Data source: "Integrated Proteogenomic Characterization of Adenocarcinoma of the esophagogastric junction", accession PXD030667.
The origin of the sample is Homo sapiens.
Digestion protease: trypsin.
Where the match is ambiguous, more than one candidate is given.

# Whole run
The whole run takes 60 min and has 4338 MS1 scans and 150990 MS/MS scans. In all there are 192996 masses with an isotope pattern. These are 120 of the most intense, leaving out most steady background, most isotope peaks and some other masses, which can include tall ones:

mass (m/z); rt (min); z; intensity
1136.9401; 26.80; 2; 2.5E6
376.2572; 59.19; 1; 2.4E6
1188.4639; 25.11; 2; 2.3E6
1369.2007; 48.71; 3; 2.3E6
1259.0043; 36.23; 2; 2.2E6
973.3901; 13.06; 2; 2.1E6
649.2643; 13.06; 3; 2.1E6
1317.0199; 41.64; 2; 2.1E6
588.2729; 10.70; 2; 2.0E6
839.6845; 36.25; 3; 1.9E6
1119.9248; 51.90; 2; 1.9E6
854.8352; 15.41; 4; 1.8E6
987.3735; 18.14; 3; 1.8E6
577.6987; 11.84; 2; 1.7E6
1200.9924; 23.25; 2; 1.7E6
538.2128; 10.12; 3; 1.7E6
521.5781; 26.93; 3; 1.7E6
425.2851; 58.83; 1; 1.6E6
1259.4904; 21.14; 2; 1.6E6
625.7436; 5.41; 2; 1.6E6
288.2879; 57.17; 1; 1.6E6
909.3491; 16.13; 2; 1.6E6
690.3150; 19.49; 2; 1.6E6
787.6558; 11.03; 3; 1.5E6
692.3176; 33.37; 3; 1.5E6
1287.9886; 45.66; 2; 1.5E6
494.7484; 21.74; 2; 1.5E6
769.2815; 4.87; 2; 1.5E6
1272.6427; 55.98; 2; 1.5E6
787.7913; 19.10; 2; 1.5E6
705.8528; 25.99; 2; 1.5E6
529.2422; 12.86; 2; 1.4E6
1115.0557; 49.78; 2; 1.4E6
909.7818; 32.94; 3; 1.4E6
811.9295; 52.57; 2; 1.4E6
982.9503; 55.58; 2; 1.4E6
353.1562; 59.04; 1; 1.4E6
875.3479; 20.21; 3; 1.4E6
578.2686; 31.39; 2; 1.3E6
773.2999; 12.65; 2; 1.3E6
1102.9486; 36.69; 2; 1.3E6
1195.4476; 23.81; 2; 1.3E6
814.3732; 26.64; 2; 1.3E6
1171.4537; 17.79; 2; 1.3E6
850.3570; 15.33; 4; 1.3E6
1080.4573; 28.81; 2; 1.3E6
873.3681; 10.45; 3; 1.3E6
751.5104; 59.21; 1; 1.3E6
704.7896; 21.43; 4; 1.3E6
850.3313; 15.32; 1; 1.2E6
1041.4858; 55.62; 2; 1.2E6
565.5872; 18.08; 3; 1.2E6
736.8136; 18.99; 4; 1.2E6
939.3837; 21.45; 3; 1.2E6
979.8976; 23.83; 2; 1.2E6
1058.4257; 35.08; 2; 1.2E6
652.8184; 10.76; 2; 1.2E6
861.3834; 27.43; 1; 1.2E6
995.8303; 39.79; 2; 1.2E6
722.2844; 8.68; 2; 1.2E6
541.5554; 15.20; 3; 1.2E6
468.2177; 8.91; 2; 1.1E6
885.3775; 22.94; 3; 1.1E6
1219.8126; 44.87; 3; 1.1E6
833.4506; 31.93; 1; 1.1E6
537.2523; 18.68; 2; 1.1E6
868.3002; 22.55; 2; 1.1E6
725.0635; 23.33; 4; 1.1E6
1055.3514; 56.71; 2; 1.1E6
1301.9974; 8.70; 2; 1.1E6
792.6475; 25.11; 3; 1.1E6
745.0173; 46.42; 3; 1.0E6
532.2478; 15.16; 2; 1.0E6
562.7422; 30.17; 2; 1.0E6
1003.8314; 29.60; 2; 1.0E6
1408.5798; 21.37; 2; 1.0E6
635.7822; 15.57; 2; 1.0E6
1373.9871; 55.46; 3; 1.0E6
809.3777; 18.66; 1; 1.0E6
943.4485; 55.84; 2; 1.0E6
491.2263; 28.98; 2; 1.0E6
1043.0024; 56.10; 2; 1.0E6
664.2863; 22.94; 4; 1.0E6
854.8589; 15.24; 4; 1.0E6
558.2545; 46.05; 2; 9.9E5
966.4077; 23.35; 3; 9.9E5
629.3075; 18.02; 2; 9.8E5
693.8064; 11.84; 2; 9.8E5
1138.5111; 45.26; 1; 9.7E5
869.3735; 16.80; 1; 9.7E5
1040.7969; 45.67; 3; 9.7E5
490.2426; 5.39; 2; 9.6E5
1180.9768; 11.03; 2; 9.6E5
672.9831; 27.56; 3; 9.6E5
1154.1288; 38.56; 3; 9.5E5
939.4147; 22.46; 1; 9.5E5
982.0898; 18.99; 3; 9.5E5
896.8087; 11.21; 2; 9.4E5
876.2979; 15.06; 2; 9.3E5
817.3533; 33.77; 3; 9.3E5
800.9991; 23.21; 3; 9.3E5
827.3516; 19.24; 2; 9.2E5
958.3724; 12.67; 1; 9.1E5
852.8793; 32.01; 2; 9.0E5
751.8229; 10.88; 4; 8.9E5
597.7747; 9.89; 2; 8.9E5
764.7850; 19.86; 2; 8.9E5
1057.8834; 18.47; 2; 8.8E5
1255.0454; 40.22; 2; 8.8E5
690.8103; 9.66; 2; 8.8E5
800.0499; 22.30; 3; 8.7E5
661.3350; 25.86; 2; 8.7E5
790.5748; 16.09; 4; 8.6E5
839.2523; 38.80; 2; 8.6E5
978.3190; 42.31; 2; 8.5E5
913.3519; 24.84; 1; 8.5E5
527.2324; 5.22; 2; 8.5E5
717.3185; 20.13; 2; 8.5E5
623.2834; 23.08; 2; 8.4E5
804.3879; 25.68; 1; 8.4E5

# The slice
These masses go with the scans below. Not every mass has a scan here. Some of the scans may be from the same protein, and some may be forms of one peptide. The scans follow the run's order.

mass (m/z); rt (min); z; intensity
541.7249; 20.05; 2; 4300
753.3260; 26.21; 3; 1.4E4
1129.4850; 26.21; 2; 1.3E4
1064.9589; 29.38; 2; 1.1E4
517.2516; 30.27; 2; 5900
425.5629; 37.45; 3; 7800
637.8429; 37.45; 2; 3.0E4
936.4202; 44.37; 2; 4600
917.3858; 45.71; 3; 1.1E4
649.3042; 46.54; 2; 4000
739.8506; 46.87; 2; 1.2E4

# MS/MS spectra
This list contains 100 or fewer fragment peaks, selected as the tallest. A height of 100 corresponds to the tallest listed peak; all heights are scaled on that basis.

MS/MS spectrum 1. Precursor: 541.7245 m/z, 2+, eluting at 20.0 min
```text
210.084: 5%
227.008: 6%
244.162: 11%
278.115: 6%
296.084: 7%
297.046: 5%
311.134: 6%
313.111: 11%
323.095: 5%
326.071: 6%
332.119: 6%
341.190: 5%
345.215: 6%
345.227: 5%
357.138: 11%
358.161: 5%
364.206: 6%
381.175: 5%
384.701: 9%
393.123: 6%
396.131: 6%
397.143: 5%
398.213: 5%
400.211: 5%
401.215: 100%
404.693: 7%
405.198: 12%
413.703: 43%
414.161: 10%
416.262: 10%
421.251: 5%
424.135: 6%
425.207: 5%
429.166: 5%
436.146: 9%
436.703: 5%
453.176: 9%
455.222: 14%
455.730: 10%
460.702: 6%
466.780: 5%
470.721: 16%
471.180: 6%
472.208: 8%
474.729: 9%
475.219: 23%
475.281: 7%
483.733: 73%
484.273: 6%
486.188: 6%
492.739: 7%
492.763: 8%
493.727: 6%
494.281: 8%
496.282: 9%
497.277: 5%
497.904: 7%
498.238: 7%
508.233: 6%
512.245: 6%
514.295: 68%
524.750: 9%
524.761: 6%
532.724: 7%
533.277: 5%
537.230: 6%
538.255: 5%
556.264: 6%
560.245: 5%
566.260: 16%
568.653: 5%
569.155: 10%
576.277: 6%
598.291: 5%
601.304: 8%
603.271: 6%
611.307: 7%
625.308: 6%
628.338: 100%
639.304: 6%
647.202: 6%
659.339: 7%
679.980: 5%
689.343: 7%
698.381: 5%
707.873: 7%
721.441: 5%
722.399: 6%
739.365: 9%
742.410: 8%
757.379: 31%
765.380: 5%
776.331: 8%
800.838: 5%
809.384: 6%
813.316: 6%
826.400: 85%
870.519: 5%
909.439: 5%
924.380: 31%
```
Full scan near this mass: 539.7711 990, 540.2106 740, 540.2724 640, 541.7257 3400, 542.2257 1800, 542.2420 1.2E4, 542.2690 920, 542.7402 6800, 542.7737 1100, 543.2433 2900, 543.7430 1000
Sequences that fit:
1. GTS(ph)ENLPER (high, 98%)
Source protein: Large neutral amino acids transporter small subunit 3 (SLC43A1, O75387)
Ion assignments: 401.215 is y3, 514.295 is y4, 628.338 is y5, 757.379 is y6, 924.380 is y7, 326.071 is b3, 569.155 is b5, 496.282 is y4-H2O, 497.277 is y4-NH3, 611.307 is y5-NH3, 739.365 is y6-H2O, 826.400 is y7-H3PO4, 413.703 is y7-H3PO4++, 357.138 is b4-H3PO4, 471.180 is b5-H3PO4, 492.739 is p-H3PO4++, 532.724 is p-H2O++, 297.046 is int. S(ph)E

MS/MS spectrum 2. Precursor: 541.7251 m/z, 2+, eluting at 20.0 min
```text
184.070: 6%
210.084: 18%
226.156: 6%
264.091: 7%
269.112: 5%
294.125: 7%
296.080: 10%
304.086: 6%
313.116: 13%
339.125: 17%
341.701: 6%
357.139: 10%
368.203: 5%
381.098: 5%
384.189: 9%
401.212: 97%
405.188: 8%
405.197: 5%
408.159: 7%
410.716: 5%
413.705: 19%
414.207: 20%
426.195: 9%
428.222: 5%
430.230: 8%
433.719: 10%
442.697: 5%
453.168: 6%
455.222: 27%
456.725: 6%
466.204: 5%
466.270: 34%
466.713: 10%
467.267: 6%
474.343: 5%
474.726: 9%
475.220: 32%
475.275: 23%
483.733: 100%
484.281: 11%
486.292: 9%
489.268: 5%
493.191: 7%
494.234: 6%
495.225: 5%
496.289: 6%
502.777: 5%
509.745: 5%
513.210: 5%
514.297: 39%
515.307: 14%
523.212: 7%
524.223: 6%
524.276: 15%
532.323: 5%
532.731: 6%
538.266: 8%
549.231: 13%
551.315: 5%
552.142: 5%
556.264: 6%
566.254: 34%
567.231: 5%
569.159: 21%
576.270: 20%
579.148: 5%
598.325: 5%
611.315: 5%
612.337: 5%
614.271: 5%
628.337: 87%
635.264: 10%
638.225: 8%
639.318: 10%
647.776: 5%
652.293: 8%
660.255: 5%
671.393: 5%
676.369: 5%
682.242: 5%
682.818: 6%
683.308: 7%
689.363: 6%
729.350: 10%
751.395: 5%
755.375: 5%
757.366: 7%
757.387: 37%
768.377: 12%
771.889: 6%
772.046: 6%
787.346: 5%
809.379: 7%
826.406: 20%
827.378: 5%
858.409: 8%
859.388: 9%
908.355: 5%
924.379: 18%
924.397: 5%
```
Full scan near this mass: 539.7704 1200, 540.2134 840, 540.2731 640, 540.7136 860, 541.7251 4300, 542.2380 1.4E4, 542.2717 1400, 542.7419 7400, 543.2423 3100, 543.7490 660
Same precursor as scan 1 and at about the same time. Recurring here: that scan's b5, y3, y4, y5, y6 and y7.
Sequences that fit:
1. GTS(ph)ENLPER (high, 99%)
Source protein: Large neutral amino acids transporter small subunit 3 (SLC43A1, O75387)
Ion assignments: 401.212 is y3, 514.297 is y4, 628.337 is y5, 757.387 is y6, 924.379 is y7, 513.210 is y8++, 569.159 is b5, 682.242 is b6, 384.189 is y3-NH3, 496.289 is y4-H2O, 611.315 is y5-NH3, 826.406 is y7-H3PO4, 413.705 is y7-H3PO4++, 357.139 is b4-H3PO4, 552.142 is b5-NH3, 532.731 is p-H2O++

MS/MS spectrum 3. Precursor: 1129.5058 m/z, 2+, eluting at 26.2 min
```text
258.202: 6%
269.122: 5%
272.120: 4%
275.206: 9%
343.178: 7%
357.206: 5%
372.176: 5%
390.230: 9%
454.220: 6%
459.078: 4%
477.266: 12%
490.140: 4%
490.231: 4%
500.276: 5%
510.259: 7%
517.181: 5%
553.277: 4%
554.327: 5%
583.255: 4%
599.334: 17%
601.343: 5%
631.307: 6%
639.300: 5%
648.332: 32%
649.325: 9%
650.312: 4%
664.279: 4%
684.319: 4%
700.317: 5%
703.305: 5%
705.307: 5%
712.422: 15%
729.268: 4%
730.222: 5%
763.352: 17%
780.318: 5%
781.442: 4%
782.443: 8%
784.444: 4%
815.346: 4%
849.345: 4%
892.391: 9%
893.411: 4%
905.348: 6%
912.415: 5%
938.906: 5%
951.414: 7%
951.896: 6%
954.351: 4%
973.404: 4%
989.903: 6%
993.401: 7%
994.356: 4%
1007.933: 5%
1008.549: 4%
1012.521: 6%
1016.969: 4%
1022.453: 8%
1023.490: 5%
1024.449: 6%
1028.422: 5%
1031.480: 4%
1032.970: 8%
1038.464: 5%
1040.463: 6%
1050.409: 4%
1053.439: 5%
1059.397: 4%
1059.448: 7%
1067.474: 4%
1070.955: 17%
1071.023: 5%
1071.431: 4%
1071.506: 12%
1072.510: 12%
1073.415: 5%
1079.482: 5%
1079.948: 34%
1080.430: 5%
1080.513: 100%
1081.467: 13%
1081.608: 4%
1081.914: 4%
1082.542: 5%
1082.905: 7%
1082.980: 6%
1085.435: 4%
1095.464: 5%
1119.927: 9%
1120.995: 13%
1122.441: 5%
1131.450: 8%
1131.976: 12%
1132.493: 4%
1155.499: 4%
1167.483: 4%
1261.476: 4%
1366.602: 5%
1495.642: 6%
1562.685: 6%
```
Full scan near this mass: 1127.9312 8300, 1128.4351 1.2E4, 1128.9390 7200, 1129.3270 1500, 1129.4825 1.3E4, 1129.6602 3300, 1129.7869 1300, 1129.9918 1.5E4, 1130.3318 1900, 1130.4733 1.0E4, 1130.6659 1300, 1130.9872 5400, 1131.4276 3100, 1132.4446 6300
Sequences that fit:
1. KLEEVLS(ph)TEGAEEN(deam)GNSDKK (fairly high, 85%)
2. none of these (very low, 15%)
Source protein: Protein phosphatase 1G (PPM1G, O15355)
Ion assignments: 275.206 is y2, 390.230 is y3, 477.266 is y4, 648.332 is y6, 763.352 is y7, 892.391 is y8, 500.276 is b4, 599.334 is b5, 712.422 is b6, 1366.602 is b12, 1495.642 is b13, 631.307 is y6-NH3, 781.442 is b7-H3PO4, 1080.513 is p-H3PO4++, 1120.995 is p-NH3++, 372.176 is int. LEE

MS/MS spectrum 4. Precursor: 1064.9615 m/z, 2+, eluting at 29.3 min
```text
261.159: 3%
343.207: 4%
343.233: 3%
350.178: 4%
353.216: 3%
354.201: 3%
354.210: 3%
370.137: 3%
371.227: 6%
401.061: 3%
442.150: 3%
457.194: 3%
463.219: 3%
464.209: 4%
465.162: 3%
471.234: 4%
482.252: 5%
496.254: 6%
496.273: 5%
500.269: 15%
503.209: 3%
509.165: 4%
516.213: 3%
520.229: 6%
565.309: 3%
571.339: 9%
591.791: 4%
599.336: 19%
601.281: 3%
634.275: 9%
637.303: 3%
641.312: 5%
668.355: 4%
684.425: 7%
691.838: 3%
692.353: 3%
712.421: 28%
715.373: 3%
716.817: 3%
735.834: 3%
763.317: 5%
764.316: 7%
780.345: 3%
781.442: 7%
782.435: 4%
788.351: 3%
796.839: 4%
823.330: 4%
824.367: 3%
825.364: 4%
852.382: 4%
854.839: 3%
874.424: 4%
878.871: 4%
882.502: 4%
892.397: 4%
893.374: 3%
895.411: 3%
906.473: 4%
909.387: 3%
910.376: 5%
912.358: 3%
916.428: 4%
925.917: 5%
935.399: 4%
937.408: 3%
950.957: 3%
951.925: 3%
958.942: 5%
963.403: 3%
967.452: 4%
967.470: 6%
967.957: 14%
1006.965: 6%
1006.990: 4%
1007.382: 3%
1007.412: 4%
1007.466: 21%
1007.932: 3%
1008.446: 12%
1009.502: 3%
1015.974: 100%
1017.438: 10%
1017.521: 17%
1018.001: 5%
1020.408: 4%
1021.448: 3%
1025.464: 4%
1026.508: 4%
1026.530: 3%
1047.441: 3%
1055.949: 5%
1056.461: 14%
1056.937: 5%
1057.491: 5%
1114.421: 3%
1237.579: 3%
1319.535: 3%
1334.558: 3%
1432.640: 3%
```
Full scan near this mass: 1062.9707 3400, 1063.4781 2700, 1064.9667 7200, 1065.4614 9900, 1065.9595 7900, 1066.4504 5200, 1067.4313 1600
Compared with scan 3, the neutral mass is about 129.09 Da lighter. The peaks in common include that scan's b4, b5 and b6. Shifted by that mass: scan 3's y7 to 634.275 (y6 here), y8 to 763.317 (y7 here).
Sequences that fit:
1. KLEEVLS(ph)TEGAEENGNSDK (medium, 75%)
2. KLEEVLST(ph)EGAEENGNSDK (very low, 20%)
The fragments leave the site open.
Source protein: Protein phosphatase 1G (PPM1G, O15355)
Ion assignments (best match): 463.219 is y4, 520.229 is y5, 634.275 is y6, 763.317 is y7, 963.403 is y9, 1020.408 is y10, 371.227 is b3, 500.269 is b4, 599.336 is b5, 712.421 is b6, 1237.579 is b11, 503.209 is y5-NH3, 1319.535 is y13-H3PO4, 716.817 is y14-H3PO4++, 951.925 is y18-H3PO4++, 353.216 is b3-H2O, 354.201 is b3-NH3, 781.442 is b7-H3PO4, 796.839 is b14-NH3++, 343.233 is a3, 571.339 is a5, 684.425 is a6, 1015.974 is p-H3PO4++, 1055.949 is p-H2O++, 1056.461 is p-NH3++

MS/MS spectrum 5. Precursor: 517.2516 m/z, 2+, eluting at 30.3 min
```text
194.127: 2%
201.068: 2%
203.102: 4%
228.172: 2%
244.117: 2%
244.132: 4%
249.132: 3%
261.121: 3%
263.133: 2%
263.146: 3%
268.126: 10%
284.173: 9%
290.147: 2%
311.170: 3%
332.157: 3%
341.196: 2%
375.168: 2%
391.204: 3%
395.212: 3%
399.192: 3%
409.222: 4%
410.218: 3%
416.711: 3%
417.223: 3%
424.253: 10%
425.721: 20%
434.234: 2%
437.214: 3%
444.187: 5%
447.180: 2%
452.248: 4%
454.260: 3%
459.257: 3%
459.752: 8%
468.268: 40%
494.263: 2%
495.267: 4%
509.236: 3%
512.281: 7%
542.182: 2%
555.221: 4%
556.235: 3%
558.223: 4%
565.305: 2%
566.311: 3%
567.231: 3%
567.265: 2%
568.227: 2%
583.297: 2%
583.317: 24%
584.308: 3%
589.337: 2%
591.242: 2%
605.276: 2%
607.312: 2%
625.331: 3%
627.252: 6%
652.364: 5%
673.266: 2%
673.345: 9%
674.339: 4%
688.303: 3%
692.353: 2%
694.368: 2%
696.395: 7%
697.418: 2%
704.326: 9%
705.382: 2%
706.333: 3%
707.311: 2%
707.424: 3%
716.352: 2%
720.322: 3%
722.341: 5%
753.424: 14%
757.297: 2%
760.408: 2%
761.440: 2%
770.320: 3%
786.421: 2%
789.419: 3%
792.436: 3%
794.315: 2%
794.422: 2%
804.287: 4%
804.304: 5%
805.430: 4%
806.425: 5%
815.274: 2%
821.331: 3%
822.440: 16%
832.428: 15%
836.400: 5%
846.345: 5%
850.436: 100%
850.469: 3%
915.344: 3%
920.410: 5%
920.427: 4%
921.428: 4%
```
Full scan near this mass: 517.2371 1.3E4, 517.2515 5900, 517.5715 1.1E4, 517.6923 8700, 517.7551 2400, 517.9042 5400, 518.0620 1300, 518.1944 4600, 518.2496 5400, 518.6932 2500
Sequences that fit:
1. LS(ph)GLALDHK (high, 99%)
Source protein: Large neutral amino acids transporter small subunit 3 (SLC43A1, O75387)
Ion assignments: 284.173 is y2, 399.192 is y3, 512.281 is y4, 583.317 is y5, 696.395 is y6, 753.424 is y7, 920.427 is y8, 494.263 is y4-H2O, 565.305 is y5-H2O, 822.440 is y8-H3PO4, 424.253 is b5-H3PO4, 652.364 is b7-H3PO4, 789.419 is b8-H3PO4, 395.212 is b8-H3PO4++, 468.268 is p-H3PO4++, 437.214 is int. ALDH, 921.428 is y8 13C

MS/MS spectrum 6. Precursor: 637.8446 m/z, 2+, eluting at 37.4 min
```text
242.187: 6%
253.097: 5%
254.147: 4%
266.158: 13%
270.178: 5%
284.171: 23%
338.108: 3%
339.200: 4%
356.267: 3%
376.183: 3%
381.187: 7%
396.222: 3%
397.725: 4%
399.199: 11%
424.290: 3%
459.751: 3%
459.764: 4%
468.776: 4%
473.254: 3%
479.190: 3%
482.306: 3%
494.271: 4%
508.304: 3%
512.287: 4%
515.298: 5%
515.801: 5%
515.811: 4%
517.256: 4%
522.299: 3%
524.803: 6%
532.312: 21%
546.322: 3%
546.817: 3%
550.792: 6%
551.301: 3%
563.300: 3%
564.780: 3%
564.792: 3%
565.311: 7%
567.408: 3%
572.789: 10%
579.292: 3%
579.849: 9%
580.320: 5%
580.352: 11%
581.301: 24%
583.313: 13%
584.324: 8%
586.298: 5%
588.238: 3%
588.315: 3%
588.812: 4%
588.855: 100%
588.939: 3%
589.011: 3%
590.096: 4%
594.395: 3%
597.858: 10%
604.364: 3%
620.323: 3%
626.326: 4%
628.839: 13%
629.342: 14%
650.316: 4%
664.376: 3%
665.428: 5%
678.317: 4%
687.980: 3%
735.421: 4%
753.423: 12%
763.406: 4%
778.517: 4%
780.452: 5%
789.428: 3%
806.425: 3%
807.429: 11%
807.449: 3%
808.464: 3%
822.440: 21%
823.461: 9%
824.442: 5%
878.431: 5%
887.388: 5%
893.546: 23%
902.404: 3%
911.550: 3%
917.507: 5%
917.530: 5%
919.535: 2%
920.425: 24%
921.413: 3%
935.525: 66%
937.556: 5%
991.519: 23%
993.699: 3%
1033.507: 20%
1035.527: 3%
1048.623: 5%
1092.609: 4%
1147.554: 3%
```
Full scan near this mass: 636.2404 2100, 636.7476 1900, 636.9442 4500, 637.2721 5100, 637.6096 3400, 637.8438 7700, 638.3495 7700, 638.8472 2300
Against scan 5, this peptide measures about 241.19 Da heavier. Shared peaks include scan 5's y2, y3, y4, y5, y7 and y8.
Sequences that fit:
1. IKLS(ph)GLALDHK (high, 99%)
Source protein: Large neutral amino acids transporter small subunit 3 (SLC43A1, O75387)
Ion assignments: 284.171 is y2, 399.199 is y3, 512.287 is y4, 583.313 is y5, 753.423 is y7, 920.425 is y8, 1033.507 is y9, 517.256 is y9++, 581.301 is y10++, 242.187 is b2, 579.292 is b5, 763.406 is b7, 991.519 is b9, 564.792 is b10++, 266.158 is y2-H2O, 381.187 is y3-H2O, 494.271 is y4-H2O, 565.311 is y5-H2O, 735.421 is y7-H2O, 822.440 is y8-H3PO4, 902.404 is y8-H2O, 935.525 is y9-H3PO4, 532.312 is y10-H3PO4++, 572.789 is y10-NH3++, 424.290 is b4-H3PO4, 594.395 is b6-H3PO4, 665.428 is b7-H3PO4, 778.517 is b8-H3PO4, 893.546 is b9-H3PO4, 515.801 is b10-H3PO4++, 588.855 is p-H3PO4++, 628.839 is p-H2O++, 629.342 is p-NH3++, 338.108 is int. LS(ph)G

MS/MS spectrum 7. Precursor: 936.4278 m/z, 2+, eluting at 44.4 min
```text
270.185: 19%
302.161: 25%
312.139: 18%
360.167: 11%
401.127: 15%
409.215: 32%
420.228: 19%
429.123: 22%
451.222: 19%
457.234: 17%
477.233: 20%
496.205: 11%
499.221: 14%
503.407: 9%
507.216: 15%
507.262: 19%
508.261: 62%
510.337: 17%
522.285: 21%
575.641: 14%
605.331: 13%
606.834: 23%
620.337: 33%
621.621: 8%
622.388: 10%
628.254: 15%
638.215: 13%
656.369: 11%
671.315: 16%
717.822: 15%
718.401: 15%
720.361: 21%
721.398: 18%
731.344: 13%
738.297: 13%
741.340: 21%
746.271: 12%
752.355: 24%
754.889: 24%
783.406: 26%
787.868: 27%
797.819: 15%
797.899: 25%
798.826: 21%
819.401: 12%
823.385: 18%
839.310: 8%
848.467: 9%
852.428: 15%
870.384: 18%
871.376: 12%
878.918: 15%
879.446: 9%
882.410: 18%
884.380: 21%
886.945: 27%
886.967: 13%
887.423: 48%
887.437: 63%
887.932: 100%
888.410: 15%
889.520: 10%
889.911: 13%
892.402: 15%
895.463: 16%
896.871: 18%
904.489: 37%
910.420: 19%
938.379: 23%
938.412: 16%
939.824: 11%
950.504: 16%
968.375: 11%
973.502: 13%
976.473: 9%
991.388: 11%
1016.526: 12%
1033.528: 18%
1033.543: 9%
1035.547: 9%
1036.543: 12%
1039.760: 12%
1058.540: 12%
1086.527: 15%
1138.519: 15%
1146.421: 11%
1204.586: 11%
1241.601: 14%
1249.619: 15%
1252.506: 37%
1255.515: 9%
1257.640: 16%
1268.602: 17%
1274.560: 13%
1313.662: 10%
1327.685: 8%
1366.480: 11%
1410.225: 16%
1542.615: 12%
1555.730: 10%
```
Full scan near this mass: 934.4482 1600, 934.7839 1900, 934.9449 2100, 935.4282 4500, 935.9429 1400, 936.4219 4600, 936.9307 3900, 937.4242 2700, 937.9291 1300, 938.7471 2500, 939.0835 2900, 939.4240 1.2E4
Sequences that fit:
1. AKDDS(ph)ELEGQVISC(cam)LK (high, 99%)
Source protein: Golgi apparatus protein 1 (GLG1, Q92896)
Ion assignments: 420.228 is y3, 507.262 is y4, 620.337 is y5, 904.489 is y8, 1033.528 is y9, 839.310 is b7, 968.375 is b8, 1252.506 is b11, 1016.526 is y9-NH3, 508.261 is y9-H2O++, 1257.640 is y11-H2O, 787.868 is y14-H3PO4++, 892.402 is y15-NH3++, 499.221 is b5-H3PO4, 628.254 is b6-H3PO4, 741.340 is b7-H3PO4, 870.384 is b8-H3PO4, 717.822 is b13-H2O++, 797.819 is b14-H2O++, 887.437 is p-H3PO4++, 887.932 is p-H3PO4++ 13C

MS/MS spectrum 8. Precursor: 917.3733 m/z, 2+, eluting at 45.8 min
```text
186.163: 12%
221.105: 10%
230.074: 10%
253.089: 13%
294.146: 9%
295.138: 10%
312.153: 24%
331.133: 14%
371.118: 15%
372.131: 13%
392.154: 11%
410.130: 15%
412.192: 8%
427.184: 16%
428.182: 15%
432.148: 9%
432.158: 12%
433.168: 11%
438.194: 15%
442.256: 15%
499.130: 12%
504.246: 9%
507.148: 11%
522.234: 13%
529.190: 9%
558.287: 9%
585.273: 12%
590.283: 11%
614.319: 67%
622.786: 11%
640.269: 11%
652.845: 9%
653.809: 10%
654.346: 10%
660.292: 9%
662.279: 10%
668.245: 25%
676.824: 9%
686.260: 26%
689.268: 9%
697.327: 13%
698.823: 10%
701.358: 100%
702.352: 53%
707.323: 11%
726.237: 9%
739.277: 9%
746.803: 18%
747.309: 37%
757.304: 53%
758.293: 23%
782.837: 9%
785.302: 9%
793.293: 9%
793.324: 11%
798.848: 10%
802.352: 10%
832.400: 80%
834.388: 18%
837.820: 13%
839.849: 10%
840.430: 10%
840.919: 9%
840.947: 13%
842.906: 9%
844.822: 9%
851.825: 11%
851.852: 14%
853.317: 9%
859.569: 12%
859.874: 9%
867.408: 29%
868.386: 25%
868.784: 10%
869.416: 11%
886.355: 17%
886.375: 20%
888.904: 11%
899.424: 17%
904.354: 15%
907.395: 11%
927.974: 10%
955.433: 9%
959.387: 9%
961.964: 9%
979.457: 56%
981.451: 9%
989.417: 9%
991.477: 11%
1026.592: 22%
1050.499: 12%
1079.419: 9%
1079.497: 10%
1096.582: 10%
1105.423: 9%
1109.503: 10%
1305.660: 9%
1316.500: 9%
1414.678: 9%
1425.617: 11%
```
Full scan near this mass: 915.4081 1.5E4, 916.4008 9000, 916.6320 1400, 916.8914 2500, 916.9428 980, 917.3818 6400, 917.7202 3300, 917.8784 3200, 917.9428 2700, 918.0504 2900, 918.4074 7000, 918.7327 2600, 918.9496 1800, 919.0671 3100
Sequences that fit:
1. S(ph)LEDGSDAFMSPQDVR (fairly high, 90%)
Source protein: Large neutral amino acids transporter small subunit 3 (SLC43A1, O75387)
Ion assignments: 614.319 is y5, 701.358 is y6, 832.400 is y7, 979.457 is y8, 1050.499 is y9, 410.130 is b3, 312.153 is b3-H3PO4, 427.184 is b4-H3PO4, 507.148 is b4-H2O, 686.260 is b7-H3PO4, 757.304 is b8-H3PO4, 904.354 is b9-H3PO4, 253.089 is a2, 868.386 is p-H3PO4++

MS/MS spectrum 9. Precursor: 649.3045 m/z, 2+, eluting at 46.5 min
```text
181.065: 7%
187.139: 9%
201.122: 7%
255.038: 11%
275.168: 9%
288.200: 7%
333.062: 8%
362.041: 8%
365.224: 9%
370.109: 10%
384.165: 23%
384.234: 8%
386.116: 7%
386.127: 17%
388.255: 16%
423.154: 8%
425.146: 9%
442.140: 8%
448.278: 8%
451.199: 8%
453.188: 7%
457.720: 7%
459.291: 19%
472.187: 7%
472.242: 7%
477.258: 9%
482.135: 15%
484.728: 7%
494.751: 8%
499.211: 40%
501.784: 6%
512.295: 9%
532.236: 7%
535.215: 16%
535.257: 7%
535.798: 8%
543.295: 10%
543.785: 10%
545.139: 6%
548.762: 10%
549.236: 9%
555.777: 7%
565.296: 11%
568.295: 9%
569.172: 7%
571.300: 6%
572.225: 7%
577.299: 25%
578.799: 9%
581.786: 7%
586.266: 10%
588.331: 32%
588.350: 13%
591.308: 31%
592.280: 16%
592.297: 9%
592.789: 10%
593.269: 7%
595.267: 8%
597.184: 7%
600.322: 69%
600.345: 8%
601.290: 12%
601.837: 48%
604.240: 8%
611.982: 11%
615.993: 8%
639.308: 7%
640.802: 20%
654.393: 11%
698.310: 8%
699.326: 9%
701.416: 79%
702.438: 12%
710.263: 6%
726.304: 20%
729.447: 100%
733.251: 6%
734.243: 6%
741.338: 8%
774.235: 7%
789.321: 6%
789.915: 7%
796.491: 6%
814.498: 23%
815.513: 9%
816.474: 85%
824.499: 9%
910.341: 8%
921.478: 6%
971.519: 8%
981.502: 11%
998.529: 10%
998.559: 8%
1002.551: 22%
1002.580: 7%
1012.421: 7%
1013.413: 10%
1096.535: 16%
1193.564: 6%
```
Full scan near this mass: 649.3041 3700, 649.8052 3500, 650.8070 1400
Sequences that fit:
1. NSDS(ph)ILEAIQK (fairly high, 90%)
2. NS(ph)DSILEAIQK (very low, 5%)
The fragments leave the site open.
Source protein: NADH dehydrogenase [ubiquinone] flavoprotein 2, mitochondrial (NDUFV2, P19404)
Ion assignments (best match): 275.168 is y2, 388.255 is y3, 459.291 is y4, 588.331 is y5, 701.416 is y6, 814.498 is y7, 981.502 is y8, 1096.535 is y9, 548.762 is y9++, 592.280 is y10++, 597.184 is b5, 710.263 is b6, 910.341 is b8, 571.300 is y5-NH3, 796.491 is y7-H2O, 998.559 is y9-H3PO4, 543.295 is y10-H3PO4++, 386.127 is b4-H3PO4, 499.211 is b5-H3PO4, 741.338 is b7-H3PO4, 600.322 is p-H3PO4++, 640.802 is p-NH3++

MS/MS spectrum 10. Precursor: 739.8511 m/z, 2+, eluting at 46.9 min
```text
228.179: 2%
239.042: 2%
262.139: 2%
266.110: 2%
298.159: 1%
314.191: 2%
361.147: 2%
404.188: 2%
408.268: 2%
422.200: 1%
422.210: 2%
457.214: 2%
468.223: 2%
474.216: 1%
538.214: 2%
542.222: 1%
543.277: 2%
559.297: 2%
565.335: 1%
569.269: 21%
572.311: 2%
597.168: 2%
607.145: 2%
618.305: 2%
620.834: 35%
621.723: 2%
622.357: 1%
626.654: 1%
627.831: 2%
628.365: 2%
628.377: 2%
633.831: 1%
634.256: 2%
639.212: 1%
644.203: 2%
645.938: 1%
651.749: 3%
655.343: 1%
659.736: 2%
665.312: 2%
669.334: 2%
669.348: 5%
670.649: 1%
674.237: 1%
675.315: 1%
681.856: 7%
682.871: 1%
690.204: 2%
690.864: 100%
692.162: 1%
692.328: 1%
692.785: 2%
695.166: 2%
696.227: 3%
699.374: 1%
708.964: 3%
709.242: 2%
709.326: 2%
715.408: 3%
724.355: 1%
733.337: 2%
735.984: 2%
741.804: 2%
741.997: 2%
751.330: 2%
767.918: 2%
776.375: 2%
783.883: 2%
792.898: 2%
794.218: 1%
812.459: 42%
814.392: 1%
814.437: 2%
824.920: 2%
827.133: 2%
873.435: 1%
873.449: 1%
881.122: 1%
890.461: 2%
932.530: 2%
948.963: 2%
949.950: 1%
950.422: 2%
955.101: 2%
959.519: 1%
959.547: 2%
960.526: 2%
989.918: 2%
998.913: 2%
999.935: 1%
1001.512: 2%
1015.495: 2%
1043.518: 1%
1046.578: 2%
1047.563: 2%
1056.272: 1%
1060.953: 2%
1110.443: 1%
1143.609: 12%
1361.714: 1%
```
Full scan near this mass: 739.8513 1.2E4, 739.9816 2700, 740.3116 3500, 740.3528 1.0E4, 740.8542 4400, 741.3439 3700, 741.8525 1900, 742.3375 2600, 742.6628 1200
Sequences that fit:
1. AS(ph)PPSFPSGSPVLR (high, 99%)
Source protein: Protein FAM117A (FAM117A, Q9C073)
Ion assignments: 628.377 is y6, 715.408 is y7, 812.459 is y8, 959.519 is y9, 1143.609 is y11, 572.311 is y11++, 620.834 is y12++, 239.042 is b2, 655.343 is y13-H3PO4++, 422.200 is b5-H3PO4, 569.269 is b6-H3PO4, 690.864 is p-H3PO4++

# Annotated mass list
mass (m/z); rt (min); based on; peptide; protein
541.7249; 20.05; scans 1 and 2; GTS(ph)ENLPER; SLC43A1
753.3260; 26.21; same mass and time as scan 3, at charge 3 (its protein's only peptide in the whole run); KLEEVLS(ph)TEGAEEN(deam)GNSDKK; PPM1G (rests on one peptide)
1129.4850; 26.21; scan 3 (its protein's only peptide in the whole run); KLEEVLS(ph)TEGAEEN(deam)GNSDKK; PPM1G (rests on one peptide)
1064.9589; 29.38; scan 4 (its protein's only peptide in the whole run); KLEEVLS(ph)TEGAEENGNSDK (site uncertain); PPM1G (rests on one peptide)
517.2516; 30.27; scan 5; LS(ph)GLALDHK; SLC43A1
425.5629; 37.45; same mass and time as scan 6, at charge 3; IKLS(ph)GLALDHK; SLC43A1
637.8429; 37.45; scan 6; IKLS(ph)GLALDHK; SLC43A1
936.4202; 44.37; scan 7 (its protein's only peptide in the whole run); AKDDS(ph)ELEGQVISC(cam)LK; GLG1 (rests on one peptide)
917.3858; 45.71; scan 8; S(ph)LEDGSDAFMSPQDVR; SLC43A1
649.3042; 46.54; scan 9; NSDS(ph)ILEAIQK (site uncertain); NDUFV2
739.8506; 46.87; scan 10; AS(ph)PPSFPSGSPVLR; FAM117A

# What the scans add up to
- Scans 1, 2, 5, 6 and 8: 4 peptides of Large neutral amino acids transporter small subunit 3 (SLC43A1, O75387). These scans cover residues 234-244 and 267-291 of its 559 residues.
- Scans 3 and 4: 2 peptides of Protein phosphatase 1G (PPM1G, O15355). These scans cover residues 521-540 of its 546 residues.